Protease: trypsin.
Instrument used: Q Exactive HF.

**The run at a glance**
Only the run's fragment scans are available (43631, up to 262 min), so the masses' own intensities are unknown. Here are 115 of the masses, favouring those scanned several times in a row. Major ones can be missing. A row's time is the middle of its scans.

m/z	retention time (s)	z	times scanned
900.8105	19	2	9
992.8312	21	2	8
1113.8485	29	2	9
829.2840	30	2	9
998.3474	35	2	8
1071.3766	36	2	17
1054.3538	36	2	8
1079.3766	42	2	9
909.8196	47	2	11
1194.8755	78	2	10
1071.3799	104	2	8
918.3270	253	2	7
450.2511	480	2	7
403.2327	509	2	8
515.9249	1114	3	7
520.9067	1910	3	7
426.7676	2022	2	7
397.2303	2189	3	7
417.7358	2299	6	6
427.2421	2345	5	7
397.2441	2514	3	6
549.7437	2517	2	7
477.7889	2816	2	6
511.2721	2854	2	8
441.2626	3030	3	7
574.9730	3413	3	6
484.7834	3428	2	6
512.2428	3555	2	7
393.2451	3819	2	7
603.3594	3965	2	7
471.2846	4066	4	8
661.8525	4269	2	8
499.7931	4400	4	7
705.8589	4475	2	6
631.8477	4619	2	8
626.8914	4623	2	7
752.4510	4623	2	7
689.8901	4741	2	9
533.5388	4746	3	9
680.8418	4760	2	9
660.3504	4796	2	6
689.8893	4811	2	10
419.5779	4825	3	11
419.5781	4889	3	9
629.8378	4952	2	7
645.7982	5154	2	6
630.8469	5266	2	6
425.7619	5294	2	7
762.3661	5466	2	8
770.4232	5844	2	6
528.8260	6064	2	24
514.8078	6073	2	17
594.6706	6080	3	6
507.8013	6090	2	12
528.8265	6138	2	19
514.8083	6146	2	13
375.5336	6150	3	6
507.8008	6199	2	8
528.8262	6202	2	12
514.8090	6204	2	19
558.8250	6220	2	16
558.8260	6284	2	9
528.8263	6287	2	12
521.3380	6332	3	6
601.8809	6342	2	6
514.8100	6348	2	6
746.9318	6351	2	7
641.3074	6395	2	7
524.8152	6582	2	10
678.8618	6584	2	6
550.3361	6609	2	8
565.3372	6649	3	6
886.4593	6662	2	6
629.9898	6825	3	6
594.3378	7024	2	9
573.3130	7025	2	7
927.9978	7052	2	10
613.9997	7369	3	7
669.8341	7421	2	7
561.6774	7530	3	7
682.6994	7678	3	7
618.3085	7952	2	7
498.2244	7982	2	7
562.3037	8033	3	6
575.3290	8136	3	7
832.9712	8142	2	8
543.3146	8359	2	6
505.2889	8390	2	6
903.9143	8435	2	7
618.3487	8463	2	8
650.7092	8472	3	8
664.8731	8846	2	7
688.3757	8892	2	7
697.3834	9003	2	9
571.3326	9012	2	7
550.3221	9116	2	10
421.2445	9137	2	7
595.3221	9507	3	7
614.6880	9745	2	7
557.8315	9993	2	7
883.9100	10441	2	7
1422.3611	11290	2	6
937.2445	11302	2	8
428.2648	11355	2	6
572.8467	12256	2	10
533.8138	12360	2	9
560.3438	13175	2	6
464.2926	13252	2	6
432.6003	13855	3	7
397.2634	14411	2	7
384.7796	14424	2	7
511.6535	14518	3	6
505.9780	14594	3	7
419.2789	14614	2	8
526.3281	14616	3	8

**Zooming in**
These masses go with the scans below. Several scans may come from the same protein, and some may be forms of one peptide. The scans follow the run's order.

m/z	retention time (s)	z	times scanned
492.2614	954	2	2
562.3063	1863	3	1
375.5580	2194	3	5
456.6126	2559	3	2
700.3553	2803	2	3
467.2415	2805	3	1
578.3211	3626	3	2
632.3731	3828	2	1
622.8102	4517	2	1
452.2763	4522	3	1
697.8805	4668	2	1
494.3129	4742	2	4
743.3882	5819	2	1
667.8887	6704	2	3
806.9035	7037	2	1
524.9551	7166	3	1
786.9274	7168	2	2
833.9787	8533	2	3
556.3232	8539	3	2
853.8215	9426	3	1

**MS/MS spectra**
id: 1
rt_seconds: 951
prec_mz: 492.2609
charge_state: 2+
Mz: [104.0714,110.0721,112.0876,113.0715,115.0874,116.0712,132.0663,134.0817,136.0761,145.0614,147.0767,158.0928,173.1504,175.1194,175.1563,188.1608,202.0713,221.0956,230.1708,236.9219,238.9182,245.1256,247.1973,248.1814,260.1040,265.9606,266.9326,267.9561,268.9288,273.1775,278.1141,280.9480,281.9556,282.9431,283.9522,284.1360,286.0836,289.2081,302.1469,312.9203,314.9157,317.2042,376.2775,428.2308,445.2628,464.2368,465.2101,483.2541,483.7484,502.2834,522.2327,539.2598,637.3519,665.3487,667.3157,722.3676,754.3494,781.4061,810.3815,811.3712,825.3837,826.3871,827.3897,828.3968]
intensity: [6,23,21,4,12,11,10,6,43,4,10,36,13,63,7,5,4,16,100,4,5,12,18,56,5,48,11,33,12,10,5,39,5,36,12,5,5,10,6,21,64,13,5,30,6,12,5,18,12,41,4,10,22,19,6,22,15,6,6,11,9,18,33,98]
Shortlist:
1. [TMT6plex]-SQGYGSR [near certain]
Fragment ions: 112.09 (imm. R-17); 136.08 (imm. Y); 158.09 (y1-17); 175.12 (y1); 230.17 (cleaved tag); 245.13 (y2-17); 278.11 (GYG internal); 289.21 (a1); 302.15 (y3-17); 317.20 (b1); 445.26 (b2); 465.21 (y4-17); 483.25 (parent-18^2+); 483.75 (parent-17^2+); 502.28 (b3); 522.23 (y5-17); 539.26 (y5); 637.35 (a4); 665.35 (b4); 667.32 (y6); 722.37 (b5)

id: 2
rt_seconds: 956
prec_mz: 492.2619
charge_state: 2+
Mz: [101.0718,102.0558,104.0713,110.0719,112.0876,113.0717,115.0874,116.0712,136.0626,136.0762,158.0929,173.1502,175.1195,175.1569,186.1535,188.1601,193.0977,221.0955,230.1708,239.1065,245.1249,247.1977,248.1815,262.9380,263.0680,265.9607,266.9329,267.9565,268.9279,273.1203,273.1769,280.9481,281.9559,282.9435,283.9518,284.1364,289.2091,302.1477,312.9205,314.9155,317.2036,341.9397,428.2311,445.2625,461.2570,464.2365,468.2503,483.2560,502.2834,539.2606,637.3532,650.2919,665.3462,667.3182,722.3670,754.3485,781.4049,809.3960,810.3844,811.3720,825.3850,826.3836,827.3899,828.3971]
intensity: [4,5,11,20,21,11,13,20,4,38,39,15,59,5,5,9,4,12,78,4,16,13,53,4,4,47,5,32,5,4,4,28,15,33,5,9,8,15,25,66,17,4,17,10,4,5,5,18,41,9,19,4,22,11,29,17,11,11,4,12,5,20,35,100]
The same precursor as scan 1 and at about the same time. The peaks in common include scan 1's b1, b2, b3, b4, b5, y1, y5 and y6.
Shortlist:
1. [TMT6plex]-SQGYGSR [near certain]
Fragment ions: 101.07 (imm. Q); 112.09 (imm. R-17); 136.08 (imm. Y); 158.09 (y1-17); 175.12 (y1); 230.17 (cleaved tag); 245.12 (y2-17); 289.21 (a1); 302.15 (y3-17); 317.20 (b1); 428.23 (b2-17); 445.26 (b2); 483.26 (parent-18^2+); 502.28 (b3); 539.26 (y5); 637.35 (a4); 650.29 (y6-17); 665.35 (b4); 667.32 (y6); 722.37 (b5); 781.40 (a6); 809.40 (b6)

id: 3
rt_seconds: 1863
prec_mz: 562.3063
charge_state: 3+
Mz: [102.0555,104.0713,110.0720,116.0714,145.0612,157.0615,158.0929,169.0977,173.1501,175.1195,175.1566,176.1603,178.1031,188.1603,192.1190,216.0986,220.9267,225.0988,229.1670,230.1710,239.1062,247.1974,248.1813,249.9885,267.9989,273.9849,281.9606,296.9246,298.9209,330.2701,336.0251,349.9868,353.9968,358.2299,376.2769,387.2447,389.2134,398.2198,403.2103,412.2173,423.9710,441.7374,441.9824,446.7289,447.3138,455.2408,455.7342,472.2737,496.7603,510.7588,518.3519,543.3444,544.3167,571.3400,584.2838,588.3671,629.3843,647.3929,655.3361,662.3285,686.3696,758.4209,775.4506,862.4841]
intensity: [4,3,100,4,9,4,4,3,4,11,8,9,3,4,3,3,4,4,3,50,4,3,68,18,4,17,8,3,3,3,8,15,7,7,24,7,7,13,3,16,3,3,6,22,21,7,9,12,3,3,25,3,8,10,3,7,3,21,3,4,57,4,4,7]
Shortlist:
1. [TMT6plex]-QNVDHSQEAAK[TMT6plex] [near certain]
Fragment ions: 102.06 (imm. E); 110.07 (imm. H); 216.10 (SQ internal); 225.10 (HS internal); 230.17 (cleaved tag); 358.23 (b1); 376.28 (y1); 403.21 (b5-18^2+); 412.22 (b5^2+); 446.73 (b6-18^2+); 447.31 (y2); 455.24 (b2-17); 455.73 (b6^2+); 472.27 (b2); 510.76 (b7-18^2+); 518.35 (y3); 543.34 (a3); 571.34 (b3); 584.28 (b8^2+); 629.38 (y4-18); 647.39 (y4); 655.34 (y10-18^2+); 686.37 (b4); 758.42 (y5-17); 775.45 (y5); 862.48 (y6)

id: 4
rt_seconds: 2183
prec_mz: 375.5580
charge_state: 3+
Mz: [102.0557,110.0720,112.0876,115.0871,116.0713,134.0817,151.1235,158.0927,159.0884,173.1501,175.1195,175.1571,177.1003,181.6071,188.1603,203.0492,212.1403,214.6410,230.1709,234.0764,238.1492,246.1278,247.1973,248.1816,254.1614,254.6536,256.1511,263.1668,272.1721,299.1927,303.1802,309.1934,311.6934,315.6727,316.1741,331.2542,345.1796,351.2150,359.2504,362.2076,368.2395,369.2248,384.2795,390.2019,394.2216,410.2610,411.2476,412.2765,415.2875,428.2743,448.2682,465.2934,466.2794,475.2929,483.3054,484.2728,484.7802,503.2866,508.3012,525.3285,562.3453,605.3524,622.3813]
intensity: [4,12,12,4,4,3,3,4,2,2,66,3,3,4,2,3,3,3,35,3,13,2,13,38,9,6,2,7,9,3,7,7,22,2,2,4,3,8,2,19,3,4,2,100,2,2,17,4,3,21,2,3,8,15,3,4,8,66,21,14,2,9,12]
Shortlist:
1. [TMT6plex]-C[Carbamidomethyl]LPPPRR [near certain]
Fragment ions: 112.09 (imm. R-17); 158.09 (y1-17); 175.12 (y1); 214.64 (y3^2+); 230.17 (cleaved tag); 254.16 (PR internal); 254.65 (y4-17^2+); 263.17 (y4^2+); 303.18 (y5-17^2+); 311.69 (y5^2+); 351.22 (PPR internal); 362.21 (a1); 368.24 (y6^2+); 390.20 (b1); 410.26 (y3-18); 411.25 (y3-17); 428.27 (y3); 448.27 (PPPR internal); 475.29 (a2); 503.29 (b2); 508.30 (y4-17); 525.33 (y4); 605.35 (y5-17); 622.38 (y5)

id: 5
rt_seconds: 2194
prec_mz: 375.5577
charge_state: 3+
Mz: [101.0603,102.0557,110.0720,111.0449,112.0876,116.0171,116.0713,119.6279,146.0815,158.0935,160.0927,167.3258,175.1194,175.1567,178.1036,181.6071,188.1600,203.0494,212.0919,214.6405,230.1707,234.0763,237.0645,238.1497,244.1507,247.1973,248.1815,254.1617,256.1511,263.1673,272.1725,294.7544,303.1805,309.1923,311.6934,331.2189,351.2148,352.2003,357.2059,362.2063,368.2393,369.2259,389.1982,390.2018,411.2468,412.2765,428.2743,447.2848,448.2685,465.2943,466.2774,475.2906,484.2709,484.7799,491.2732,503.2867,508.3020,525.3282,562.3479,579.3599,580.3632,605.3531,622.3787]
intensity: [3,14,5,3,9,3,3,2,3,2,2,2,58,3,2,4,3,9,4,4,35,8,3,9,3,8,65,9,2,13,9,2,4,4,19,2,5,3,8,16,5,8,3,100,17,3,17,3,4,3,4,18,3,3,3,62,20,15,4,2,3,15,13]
Same precursor as scan 4 and at about the same time. Recurring here: that scan's y1, y3, y3^2+, y4, y4^2+, y5, y5^2+ and y6^2+.
Shortlist:
1. [TMT6plex]-C[Carbamidomethyl]LPPPRR [near certain]
Fragment ions: 112.09 (imm. R-17); 158.09 (y1-17); 175.12 (y1); 214.64 (y3^2+); 230.17 (cleaved tag); 254.16 (PR internal); 263.17 (y4^2+); 303.18 (y5-17^2+); 311.69 (y5^2+); 331.22 (y2); 351.21 (PPR internal); 362.21 (a1); 368.24 (y6^2+); 390.20 (b1); 411.25 (y3-17); 428.27 (y3); 448.27 (PPPR internal); 475.29 (a2); 503.29 (b2); 508.30 (y4-17); 525.33 (y4); 605.35 (y5-17); 622.38 (y5)

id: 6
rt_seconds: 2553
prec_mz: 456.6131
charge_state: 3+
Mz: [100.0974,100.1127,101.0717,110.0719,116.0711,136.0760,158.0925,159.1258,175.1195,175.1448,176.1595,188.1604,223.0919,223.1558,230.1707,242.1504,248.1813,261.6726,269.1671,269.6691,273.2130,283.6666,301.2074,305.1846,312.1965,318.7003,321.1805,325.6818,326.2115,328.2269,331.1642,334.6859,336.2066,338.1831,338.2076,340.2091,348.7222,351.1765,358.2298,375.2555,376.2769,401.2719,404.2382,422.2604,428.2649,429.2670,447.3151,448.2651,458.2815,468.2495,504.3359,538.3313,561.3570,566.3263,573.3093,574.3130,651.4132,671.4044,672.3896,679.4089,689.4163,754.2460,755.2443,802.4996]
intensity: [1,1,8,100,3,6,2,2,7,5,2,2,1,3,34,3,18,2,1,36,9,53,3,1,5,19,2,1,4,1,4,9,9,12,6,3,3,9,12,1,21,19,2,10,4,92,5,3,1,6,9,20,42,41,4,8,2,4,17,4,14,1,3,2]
Shortlist:
1. [TMT6plex]-AGAHLQGGAK[TMT6plex] [near certain]
Fragment ions: 101.07 (imm. Q); 110.07 (imm. H); 230.17 (cleaved tag); 242.15 (LQ internal); 273.21 (a1); 283.67 (b4^2+); 301.21 (b1); 340.21 (b5^2+); 358.23 (b2); 376.28 (y1); 401.27 (a3); 404.24 (b6^2+); 429.27 (b3); 447.32 (y2); 504.34 (y3); 538.33 (a4); 561.36 (y4); 566.33 (b4); 651.41 (a5); 672.39 (y5-17); 679.41 (b5); 689.42 (y5); 802.50 (y6)

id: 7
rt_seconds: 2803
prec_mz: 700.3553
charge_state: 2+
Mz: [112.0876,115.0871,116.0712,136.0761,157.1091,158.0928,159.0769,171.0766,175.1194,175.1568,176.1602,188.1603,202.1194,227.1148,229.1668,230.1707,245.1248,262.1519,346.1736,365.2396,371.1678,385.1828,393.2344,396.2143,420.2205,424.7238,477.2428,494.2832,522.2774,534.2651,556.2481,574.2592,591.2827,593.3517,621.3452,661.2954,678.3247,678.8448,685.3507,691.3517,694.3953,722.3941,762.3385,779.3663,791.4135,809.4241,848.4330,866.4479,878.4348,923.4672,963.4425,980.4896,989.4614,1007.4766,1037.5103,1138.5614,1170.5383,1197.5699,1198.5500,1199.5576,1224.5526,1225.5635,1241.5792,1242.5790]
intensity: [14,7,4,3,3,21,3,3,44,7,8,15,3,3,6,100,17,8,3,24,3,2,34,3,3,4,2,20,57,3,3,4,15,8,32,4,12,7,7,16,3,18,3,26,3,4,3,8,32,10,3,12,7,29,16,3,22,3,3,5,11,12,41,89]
Shortlist:
1. [TMT6plex]-YEVTSGGGGTSR [near certain]
Fragment ions: 112.09 (imm. R-17); 136.08 (imm. Y); 157.11 (y1-18); 158.09 (y1-17); 159.08 (GT internal); 175.12 (y1); 230.17 (cleaved tag); 245.12 (y2-17); 262.15 (y2); 346.17 (y3-17); 365.24 (a1); 393.23 (b1); 420.22 (y4); 477.24 (y5); 494.28 (a2); 522.28 (b2); 534.27 (y6); 574.26 (y7-17); 591.28 (y7); 593.35 (a3); 621.35 (b3); 661.30 (y8-17); 678.32 (y8); 691.35 (parent-18^2+); 694.40 (a4); 722.39 (b4); 762.34 (y9-17); 779.37 (y9); 791.41 (b5-18); 809.42 (b5); 848.43 (b6-18); 866.45 (b6); 878.43 (y10); 923.47 (b7); 980.49 (b8); 989.46 (y11-18); 1007.48 (y11); 1037.51 (b9); 1138.56 (b10)

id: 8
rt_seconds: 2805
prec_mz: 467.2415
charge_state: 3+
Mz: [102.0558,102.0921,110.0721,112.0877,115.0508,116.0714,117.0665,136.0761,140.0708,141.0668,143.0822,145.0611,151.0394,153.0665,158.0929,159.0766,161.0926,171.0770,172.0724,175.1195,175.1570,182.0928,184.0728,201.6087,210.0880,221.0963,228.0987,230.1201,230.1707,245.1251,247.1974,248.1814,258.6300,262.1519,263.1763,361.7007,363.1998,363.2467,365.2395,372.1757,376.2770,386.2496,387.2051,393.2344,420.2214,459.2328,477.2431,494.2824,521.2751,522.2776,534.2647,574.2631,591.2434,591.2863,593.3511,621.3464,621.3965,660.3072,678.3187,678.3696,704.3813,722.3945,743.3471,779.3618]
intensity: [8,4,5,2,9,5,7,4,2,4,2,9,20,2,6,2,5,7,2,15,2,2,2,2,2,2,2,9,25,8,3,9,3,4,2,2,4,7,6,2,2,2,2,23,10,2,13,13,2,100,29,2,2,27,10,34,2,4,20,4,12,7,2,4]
The same neutral mass as scan 7, at another charge and at about the same time. Shared peaks include scan 7's y1, y2, y4, y5, y6, y7, y8 and y9.
Shortlist:
1. [TMT6plex]-YEVTSGGGGTSR [near certain]
Fragment ions: 102.06 (imm. E); 112.09 (imm. R-17); 115.05 (GG internal); 117.07 (SG-28 internal); 136.08 (imm. Y); 141.07 (GT-18 internal); 145.06 (SG internal); 158.09 (y1-17); 159.08 (GT internal); 172.07 (GGG internal); 175.12 (y1); 201.61 (y4-18^2+); 230.12 (y5-18^2+); 230.17 (cleaved tag); 245.13 (y2-17); 258.63 (y6-18^2+); 262.15 (y2); 363.20 (y3); 365.24 (a1); 393.23 (b1); 420.22 (y4); 459.23 (y5-18); 477.24 (y5); 494.28 (a2); 522.28 (b2); 534.26 (y6); 574.26 (y7-17); 591.29 (y7); 593.35 (a3); 621.35 (b3); 660.31 (y8-18); 678.32 (y8); 704.38 (b4-18); 722.39 (b4); 779.36 (y9)

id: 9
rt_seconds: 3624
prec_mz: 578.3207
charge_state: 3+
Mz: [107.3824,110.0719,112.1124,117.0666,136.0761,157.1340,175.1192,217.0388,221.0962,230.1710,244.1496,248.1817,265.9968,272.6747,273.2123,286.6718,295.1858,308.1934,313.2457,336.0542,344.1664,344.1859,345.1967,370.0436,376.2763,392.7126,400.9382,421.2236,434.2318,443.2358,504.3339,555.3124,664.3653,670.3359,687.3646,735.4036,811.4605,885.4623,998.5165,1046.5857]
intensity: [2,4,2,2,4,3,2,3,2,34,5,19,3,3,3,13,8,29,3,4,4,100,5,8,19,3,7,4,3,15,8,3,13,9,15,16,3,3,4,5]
Shortlist:
1. [TMT6plex]-RGEDPTIAC[Carbamidomethyl]QK[TMT6plex] [near certain]
Fragment ions: 230.17 (cleaved tag); 286.67 (b3^2+); 344.19 (b4^2+); 376.28 (y1); 392.71 (b5^2+); 434.23 (b6-18^2+); 443.24 (b6^2+); 504.33 (y2); 555.31 (b3-17); 664.37 (y3); 670.34 (b4-17); 687.36 (b4); 735.40 (y4); 885.46 (b6); 1046.59 (y7)

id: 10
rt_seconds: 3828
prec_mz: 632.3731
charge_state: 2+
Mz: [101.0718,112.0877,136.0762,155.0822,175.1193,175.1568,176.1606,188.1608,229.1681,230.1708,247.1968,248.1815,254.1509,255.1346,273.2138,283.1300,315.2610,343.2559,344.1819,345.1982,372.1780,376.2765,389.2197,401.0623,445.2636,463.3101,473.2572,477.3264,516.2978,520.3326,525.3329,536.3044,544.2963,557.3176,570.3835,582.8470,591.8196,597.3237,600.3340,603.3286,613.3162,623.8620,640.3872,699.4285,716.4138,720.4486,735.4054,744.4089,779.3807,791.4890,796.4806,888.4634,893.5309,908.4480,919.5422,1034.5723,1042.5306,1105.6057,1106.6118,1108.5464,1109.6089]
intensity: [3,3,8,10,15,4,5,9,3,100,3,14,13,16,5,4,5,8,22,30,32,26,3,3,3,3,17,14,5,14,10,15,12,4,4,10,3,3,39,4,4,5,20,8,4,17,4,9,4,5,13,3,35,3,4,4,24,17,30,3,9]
Shortlist:
1. [TMT6plex]-DQASLGSK[TMT6plex] [near certain]
Fragment ions: 101.07 (imm. Q); 230.17 (cleaved tag); 345.20 (b1); 376.28 (y1); 445.26 (a2); 463.31 (y2); 473.26 (b2); 516.30 (a3); 520.33 (y3); 544.30 (b3); 613.32 (b4-18); 623.86 (parent-17^2+); 716.41 (a5); 720.45 (y5); 744.41 (b5); 791.49 (y6); 888.46 (b7); 919.54 (y7)

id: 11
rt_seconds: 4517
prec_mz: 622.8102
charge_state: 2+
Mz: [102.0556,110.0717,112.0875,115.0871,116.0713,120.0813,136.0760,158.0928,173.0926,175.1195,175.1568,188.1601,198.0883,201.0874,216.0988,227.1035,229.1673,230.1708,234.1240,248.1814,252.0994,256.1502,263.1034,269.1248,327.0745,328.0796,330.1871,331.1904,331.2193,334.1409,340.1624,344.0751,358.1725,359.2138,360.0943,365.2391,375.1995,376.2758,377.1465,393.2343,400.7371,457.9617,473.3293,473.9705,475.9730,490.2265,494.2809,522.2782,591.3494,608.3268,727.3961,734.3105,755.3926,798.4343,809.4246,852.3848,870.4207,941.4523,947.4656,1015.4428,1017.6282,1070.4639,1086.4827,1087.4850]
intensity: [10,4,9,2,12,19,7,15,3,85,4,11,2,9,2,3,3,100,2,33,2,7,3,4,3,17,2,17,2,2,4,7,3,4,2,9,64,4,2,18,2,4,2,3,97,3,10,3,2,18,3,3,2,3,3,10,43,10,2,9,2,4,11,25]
Shortlist:
1. [TMT6plex]-YTNFDAER [near certain]
Fragment ions: 102.06 (imm. E); 112.09 (imm. R-17); 120.08 (imm. F); 136.08 (imm. Y); 158.09 (y1-17); 173.09 (AE-28 internal); 175.12 (y1); 198.09 (TN-18 internal); 201.09 (AE internal); 216.10 (TN internal); 230.17 (cleaved tag); 263.10 (FD internal); 334.14 (FDA internal); 358.17 (y3-17); 365.24 (a1); 375.20 (y3); 377.15 (NFD internal); 393.23 (b1); 490.23 (y4); 494.28 (b2); 608.33 (b3); 727.40 (a4); 734.31 (y6-17); 755.39 (b4); 852.38 (y7); 870.42 (b5); 941.45 (b6)

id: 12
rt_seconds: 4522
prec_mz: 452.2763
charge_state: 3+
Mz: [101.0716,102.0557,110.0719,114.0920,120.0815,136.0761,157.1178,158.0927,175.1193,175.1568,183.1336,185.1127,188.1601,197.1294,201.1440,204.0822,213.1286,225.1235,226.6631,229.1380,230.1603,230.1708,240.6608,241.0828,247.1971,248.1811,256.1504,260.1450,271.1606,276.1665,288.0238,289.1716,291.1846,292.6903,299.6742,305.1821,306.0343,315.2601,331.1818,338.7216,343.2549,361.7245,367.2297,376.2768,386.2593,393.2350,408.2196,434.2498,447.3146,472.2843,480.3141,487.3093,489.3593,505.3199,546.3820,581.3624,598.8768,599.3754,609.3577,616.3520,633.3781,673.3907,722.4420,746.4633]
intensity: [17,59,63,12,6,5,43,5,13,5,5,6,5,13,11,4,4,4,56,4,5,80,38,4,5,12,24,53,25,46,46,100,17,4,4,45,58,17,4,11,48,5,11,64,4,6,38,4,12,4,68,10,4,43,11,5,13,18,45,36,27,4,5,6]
Shortlist:
1. [TMT6plex]-LHELQEK[TMT6plex] [very likely]
Fragment ions: 101.07 (imm. Q); 102.06 (imm. E); 110.07 (imm. H); 230.17 (cleaved tag); 240.66 (b2^2+); 305.18 (b3^2+); 315.26 (a1); 343.25 (b1); 361.72 (b4^2+); 376.28 (y1); 480.31 (b2); 487.31 (y2-18); 505.32 (y2); 581.36 (a3); 609.36 (b3); 616.35 (y3-17); 633.38 (y3); 722.44 (b4); 746.46 (y4)

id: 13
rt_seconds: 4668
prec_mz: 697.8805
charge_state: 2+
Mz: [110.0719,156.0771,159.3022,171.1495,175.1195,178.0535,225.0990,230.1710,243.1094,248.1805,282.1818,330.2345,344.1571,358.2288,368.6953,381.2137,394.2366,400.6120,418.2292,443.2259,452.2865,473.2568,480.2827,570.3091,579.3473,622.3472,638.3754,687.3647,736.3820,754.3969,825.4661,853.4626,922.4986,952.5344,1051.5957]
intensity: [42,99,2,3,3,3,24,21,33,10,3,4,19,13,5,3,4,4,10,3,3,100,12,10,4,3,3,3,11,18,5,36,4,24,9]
Shortlist:
1. [TMT6plex]-QDPPSVVVTSH [near certain]
Fragment ions: 110.07 (imm. H); 156.08 (y1); 225.10 (y2-18); 230.17 (cleaved tag); 243.11 (y2); 330.23 (a1); 344.16 (y3); 358.23 (b1); 381.21 (PPSV internal); 443.23 (y4); 473.26 (b2); 480.28 (PPSVV internal); 570.31 (b3); 579.35 (PPSVVV internal); 736.38 (b5-18); 754.40 (b5); 825.47 (a6); 853.46 (b6); 922.50 (y9); 952.53 (b7); 1051.60 (b8)

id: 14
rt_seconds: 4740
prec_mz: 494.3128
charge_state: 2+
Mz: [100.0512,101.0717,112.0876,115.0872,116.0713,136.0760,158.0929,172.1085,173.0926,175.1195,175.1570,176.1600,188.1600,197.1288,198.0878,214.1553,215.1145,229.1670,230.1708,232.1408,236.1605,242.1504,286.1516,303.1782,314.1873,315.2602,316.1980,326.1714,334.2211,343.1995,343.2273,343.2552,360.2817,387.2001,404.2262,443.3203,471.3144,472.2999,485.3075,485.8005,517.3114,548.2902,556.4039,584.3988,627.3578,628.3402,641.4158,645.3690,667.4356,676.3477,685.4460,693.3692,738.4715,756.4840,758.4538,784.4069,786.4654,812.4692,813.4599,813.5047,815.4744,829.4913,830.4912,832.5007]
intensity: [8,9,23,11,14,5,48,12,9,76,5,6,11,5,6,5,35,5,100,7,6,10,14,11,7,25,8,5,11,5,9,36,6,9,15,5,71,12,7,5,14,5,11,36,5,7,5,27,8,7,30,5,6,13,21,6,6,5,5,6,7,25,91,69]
Shortlist:
1. [TMT6plex]-LQITAGR [near certain]
Fragment ions: 101.07 (imm. Q); 112.09 (imm. R-17); 158.09 (y1-17); 173.09 (TA internal); 175.12 (y1); 214.16 (QI-28 internal); 215.11 (y2-17); 230.17 (cleaved tag); 232.14 (y2); 242.15 (QI internal); 286.15 (y3-17); 303.18 (y3); 315.26 (a1); 343.20 (QIT internal); 343.26 (b1); 387.20 (y4-17); 404.23 (y4); 443.32 (a2); 471.31 (b2); 485.31 (parent-18^2+); 485.80 (parent-17^2+); 517.31 (y5); 556.40 (a3); 584.40 (b3); 627.36 (y6-18); 628.34 (y6-17); 645.37 (y6); 667.44 (b4-18); 685.45 (b4); 738.47 (b5-18); 756.48 (b5); 813.50 (b6)

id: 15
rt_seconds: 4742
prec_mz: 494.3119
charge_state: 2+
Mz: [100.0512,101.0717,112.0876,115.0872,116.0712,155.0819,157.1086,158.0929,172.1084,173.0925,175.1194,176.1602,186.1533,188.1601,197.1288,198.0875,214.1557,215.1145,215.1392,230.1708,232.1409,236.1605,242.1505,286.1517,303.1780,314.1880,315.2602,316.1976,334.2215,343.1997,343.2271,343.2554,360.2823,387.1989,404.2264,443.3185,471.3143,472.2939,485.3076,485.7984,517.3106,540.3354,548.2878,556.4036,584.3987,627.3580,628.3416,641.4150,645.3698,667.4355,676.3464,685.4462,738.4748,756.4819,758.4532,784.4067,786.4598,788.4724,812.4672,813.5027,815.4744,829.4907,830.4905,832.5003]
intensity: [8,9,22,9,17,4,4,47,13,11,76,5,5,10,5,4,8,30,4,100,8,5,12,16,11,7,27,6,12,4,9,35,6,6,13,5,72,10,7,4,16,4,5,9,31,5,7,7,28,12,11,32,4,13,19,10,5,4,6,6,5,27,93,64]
Same precursor as scan 14 and at about the same time. Shared peaks include that scan's b5, b6, y1, y2, y3, y4, y5 and y6.
Shortlist:
1. [TMT6plex]-LQITAGR [near certain]
Fragment ions: 101.07 (imm. Q); 112.09 (imm. R-17); 155.08 (TA-18 internal); 157.11 (y1-18); 158.09 (y1-17); 173.09 (TA internal); 175.12 (y1); 197.13 (IT-18 internal); 214.16 (QI-28 internal); 215.11 (y2-17); 215.14 (IT internal); 230.17 (cleaved tag); 232.14 (y2); 242.15 (QI internal); 286.15 (y3-17); 303.18 (y3); 315.26 (a1); 343.20 (QIT internal); 343.26 (b1); 387.20 (y4-17); 404.23 (y4); 443.32 (a2); 471.31 (b2); 485.31 (parent-18^2+); 485.80 (parent-17^2+); 517.31 (y5); 556.40 (a3); 584.40 (b3); 627.36 (y6-18); 628.34 (y6-17); 645.37 (y6); 667.44 (b4-18); 685.45 (b4); 738.47 (b5-18); 756.48 (b5); 813.50 (b6)

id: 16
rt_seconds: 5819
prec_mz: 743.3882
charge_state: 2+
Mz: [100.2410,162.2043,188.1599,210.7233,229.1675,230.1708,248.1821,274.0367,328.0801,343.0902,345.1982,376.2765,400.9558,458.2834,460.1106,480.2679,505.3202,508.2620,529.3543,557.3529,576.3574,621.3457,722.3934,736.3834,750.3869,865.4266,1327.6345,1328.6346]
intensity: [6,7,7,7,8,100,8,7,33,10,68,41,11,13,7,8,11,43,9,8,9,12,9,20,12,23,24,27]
Shortlist:
1. [TMT6plex]-DYIEC[Carbamidomethyl]AEK[TMT6plex] [near certain]
Fragment ions: 230.17 (cleaved tag); 345.20 (b1); 376.28 (y1); 480.27 (a2); 505.32 (y2); 508.26 (b2); 576.36 (y3); 621.35 (b3); 722.39 (a4); 736.38 (y4); 750.39 (b4); 865.43 (y5)

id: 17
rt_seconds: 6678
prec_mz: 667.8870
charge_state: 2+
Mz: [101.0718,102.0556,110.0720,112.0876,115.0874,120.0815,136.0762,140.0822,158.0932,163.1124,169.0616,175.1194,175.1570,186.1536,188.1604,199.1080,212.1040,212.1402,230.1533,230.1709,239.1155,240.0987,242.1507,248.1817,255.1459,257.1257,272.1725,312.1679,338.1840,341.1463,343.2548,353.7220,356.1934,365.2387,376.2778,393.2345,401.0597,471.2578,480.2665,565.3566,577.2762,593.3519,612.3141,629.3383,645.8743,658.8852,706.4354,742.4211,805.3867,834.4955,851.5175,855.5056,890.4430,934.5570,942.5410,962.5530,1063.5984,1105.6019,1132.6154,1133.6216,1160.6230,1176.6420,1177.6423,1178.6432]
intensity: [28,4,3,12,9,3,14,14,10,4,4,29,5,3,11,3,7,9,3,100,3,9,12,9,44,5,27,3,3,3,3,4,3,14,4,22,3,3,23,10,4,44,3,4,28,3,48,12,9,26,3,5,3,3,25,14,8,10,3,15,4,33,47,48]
Shortlist:
1. [TMT6plex]-YSILQQTPR [near certain]
Fragment ions: 101.07 (imm. Q); 112.09 (imm. R-17); 136.08 (imm. Y); 158.09 (y1-17); 175.12 (y1); 199.11 (TP internal); 230.17 (cleaved tag); 242.15 (LQ internal); 255.15 (y2-17); 257.13 (QQ internal); 272.17 (y2); 356.19 (y3-17); 365.24 (a1); 393.23 (b1); 471.26 (LQQT internal); 480.27 (b2); 565.36 (a3); 593.35 (b3); 612.31 (y5-17); 629.34 (y5); 658.89 (parent-18^2+); 706.44 (b4); 742.42 (y6); 834.50 (b5); 855.51 (y7); 934.56 (a6); 942.54 (y8); 962.55 (b6); 1063.60 (b7)

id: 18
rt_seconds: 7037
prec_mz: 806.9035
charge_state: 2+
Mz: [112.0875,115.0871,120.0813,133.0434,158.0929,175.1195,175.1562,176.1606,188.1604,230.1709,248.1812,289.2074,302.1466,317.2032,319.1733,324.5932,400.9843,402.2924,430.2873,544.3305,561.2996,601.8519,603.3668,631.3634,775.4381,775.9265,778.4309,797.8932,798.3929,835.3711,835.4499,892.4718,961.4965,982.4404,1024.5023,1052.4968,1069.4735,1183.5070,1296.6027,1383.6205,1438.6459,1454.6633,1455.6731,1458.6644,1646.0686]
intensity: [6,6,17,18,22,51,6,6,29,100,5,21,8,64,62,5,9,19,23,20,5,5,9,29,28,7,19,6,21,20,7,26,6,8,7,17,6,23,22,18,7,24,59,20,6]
Shortlist:
1. [TMT6plex]-SLNSFGGC[Carbamidomethyl]LEGSR [near certain]
Fragment ions: 112.09 (imm. R-17); 120.08 (imm. F); 133.04 (imm. C(cam)); 158.09 (y1-17); 175.12 (y1); 230.17 (cleaved tag); 289.21 (a1); 302.15 (y3-17); 317.20 (b1); 319.17 (y3); 402.29 (a2); 430.29 (b2); 544.33 (b3); 561.30 (y5); 603.37 (a4); 631.36 (b4); 778.43 (b5); 797.89 (parent-18^2+); 798.39 (parent-17^2+); 835.37 (y8); 835.45 (b6); 892.47 (b7); 982.44 (y9); 1052.50 (b8); 1069.47 (y10); 1183.51 (y11); 1296.60 (y12)

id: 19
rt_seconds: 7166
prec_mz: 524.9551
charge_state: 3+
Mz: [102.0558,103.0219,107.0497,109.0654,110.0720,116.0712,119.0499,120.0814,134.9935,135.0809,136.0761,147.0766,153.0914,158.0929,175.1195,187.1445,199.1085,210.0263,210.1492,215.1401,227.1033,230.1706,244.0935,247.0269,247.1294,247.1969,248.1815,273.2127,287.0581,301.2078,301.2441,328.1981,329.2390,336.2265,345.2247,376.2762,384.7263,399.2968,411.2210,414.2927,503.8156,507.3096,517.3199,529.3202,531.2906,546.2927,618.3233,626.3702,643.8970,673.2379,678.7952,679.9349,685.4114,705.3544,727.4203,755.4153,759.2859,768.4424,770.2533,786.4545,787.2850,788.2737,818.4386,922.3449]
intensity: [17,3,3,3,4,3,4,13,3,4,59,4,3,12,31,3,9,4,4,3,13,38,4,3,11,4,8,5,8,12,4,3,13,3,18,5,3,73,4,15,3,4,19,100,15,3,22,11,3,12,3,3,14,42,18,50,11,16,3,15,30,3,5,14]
Shortlist:
1. [TMT6plex]-ALDPEISSGEGLR [near certain]
Fragment ions: 102.06 (imm. E); 158.09 (y1-17); 175.12 (y1); 199.11 (PE-28 internal); 227.10 (PE internal); 230.17 (cleaved tag); 244.09 (GEG internal); 273.21 (a1); 301.21 (b1); 328.20 (y3-17); 345.22 (y3); 414.29 (b2); 529.32 (b3); 531.29 (y5); 618.32 (y6); 626.37 (b4); 705.35 (y7); 727.42 (a5); 755.42 (b5); 818.44 (y8)

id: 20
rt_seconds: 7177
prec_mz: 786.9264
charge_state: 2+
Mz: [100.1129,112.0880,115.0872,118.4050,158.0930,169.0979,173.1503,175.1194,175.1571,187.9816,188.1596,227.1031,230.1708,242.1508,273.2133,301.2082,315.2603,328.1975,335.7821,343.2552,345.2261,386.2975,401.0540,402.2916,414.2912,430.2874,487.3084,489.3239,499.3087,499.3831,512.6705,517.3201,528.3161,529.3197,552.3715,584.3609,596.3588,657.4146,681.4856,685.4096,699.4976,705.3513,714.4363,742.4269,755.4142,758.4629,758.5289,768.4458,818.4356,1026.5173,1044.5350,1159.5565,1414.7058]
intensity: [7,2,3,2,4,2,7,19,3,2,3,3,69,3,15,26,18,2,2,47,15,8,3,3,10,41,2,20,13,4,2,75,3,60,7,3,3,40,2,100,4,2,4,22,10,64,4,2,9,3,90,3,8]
Same neutral mass as scan 19, at another charge and at about the same time. Shared peaks include that scan's b1, b2, b3, b5, y1, y3, y7 and y8.
Shortlist:
1. [TMT6plex]-ALDPEISSGEGLR [near certain]
Fragment ions: 112.09 (imm. R-17); 158.09 (y1-17); 175.12 (y1); 230.17 (cleaved tag); 273.21 (a1); 301.21 (b1); 328.20 (y3-17); 345.23 (y3); 386.30 (a2); 414.29 (b2); 529.32 (b3); 705.35 (y7); 755.41 (b5); 818.44 (y8); 1026.52 (y10-18); 1044.54 (y10); 1159.56 (y11)

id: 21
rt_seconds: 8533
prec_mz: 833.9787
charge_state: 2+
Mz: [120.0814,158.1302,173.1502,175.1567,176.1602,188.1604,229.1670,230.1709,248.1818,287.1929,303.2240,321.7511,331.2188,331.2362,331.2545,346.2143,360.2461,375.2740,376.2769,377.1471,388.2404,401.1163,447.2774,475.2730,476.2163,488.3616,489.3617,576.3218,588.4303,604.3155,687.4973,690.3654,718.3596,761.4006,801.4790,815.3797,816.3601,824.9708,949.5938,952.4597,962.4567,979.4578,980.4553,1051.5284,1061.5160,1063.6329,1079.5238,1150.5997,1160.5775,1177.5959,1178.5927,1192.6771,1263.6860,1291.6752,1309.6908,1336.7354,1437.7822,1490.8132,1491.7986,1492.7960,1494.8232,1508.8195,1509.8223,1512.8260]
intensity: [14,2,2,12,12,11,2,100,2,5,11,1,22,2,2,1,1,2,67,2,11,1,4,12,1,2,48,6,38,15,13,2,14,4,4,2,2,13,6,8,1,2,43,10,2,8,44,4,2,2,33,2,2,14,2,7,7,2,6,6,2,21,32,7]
Shortlist:
1. [TMT6plex]-TGSENDFVVLK[TMT6plex] [near certain]
Fragment ions: 120.08 (imm. F); 230.17 (cleaved tag); 303.22 (a1); 331.22 (b1); 346.21 (FVV internal); 360.25 (a2); 376.28 (y1); 377.15 (NDF internal); 388.24 (b2); 447.28 (a3); 475.27 (b3); 476.22 (NDFV internal); 489.36 (y2); 576.32 (a4); 588.43 (y3); 604.32 (b4); 687.50 (y4); 690.37 (a5); 718.36 (b5); 815.38 (b6-18); 816.36 (b6-17); 824.97 (parent-18^2+); 949.59 (y6); 952.46 (a7); 980.46 (b7); 1051.53 (a8); 1061.52 (b8-18); 1063.63 (y7); 1079.52 (b8); 1150.60 (a9); 1160.58 (b9-18); 1178.59 (b9); 1192.68 (y8); 1263.69 (a10); 1291.68 (b10); 1336.74 (y10)

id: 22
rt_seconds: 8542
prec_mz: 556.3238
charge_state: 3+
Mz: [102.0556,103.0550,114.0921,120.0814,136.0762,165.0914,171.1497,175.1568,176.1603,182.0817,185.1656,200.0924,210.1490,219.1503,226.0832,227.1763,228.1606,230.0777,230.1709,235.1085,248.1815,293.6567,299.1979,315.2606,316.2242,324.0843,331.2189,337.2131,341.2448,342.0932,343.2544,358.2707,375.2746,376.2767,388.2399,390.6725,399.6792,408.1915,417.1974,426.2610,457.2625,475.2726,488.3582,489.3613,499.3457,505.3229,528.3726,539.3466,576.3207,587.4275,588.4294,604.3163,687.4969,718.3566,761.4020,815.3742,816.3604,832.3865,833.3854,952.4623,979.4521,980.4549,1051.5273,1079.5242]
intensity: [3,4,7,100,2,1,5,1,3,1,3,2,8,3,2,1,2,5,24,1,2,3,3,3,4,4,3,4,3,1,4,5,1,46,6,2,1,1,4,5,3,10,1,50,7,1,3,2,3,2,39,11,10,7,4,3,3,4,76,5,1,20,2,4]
The same neutral mass as scan 21, in a different charge state and at about the same time. Recurring here: scan 21's b4, b5, b7, b8, y1, y2, y3 and y4.
Shortlist:
1. [TMT6plex]-TGSENDFVVLK[TMT6plex] [near certain]
Fragment ions: 102.06 (imm. E); 120.08 (imm. F); 230.08 (ND internal); 230.17 (cleaved tag); 331.22 (b1); 376.28 (y1); 388.24 (b2); 457.26 (b3-18); 475.27 (b3); 489.36 (y2); 576.32 (a4); 588.43 (y3); 604.32 (b4); 687.50 (y4); 718.36 (b5); 815.37 (b6-18); 816.36 (b6-17); 833.39 (b6); 952.46 (a7); 980.45 (b7); 1051.53 (a8); 1079.52 (b8)

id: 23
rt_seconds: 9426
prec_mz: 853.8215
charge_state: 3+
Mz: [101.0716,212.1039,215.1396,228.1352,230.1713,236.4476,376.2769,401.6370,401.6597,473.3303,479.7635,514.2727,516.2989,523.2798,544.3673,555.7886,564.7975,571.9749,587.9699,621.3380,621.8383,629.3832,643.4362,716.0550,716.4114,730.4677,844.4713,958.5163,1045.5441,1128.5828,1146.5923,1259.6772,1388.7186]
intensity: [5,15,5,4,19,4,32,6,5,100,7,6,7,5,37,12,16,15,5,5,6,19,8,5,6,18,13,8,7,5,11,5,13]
Shortlist:
1. [TMT6plex]-GTAGLSQNSTLEVQTLSVAPK[TMT6plex] [near certain]
Fragment ions: 101.07 (imm. Q); 215.14 (TL internal); 228.14 (VQ internal); 230.17 (cleaved tag); 376.28 (y1); 473.33 (y2); 516.30 (b4); 544.37 (y3); 629.38 (b5); 643.44 (y4); 716.41 (b6); 730.47 (y5); 844.47 (b7); 958.52 (b8); 1045.54 (b9); 1128.58 (b10-18); 1146.59 (b10); 1259.68 (b11); 1388.72 (b12)

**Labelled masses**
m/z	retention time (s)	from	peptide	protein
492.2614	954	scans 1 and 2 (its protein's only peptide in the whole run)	[TMT6plex]-SQGYGSR	Krtap13-1 (or a close relative), a contaminant (rests on one peptide)
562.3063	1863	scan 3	[TMT6plex]-QNVDHSQEAAK[TMT6plex]	-
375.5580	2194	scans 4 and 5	[TMT6plex]-C[Carbamidomethyl]LPPPRR	-
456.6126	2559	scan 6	[TMT6plex]-AGAHLQGGAK[TMT6plex]	-
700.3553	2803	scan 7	[TMT6plex]-YEVTSGGGGTSR	-
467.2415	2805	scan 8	[TMT6plex]-YEVTSGGGGTSR	-
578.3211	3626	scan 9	[TMT6plex]-RGEDPTIAC[Carbamidomethyl]QK[TMT6plex]	-
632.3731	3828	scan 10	[TMT6plex]-DQASLGSK[TMT6plex]	-
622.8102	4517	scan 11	[TMT6plex]-YTNFDAER	Anxa2
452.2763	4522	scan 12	[TMT6plex]-LHELQEK[TMT6plex]	-
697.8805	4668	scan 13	[TMT6plex]-QDPPSVVVTSH	-
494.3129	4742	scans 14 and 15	[TMT6plex]-LQITAGR	-
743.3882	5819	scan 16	[TMT6plex]-DYIEC[Carbamidomethyl]AEK[TMT6plex]	-
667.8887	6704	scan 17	[TMT6plex]-YSILQQTPR	-
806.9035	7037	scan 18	[TMT6plex]-SLNSFGGC[Carbamidomethyl]LEGSR	-
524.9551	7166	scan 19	[TMT6plex]-ALDPEISSGEGLR	-
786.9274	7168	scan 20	[TMT6plex]-ALDPEISSGEGLR	-
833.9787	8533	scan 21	[TMT6plex]-TGSENDFVVLK[TMT6plex]	-
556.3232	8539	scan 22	[TMT6plex]-TGSENDFVVLK[TMT6plex]	-
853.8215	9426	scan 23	[TMT6plex]-GTAGLSQNSTLEVQTLSVAPK[TMT6plex]	-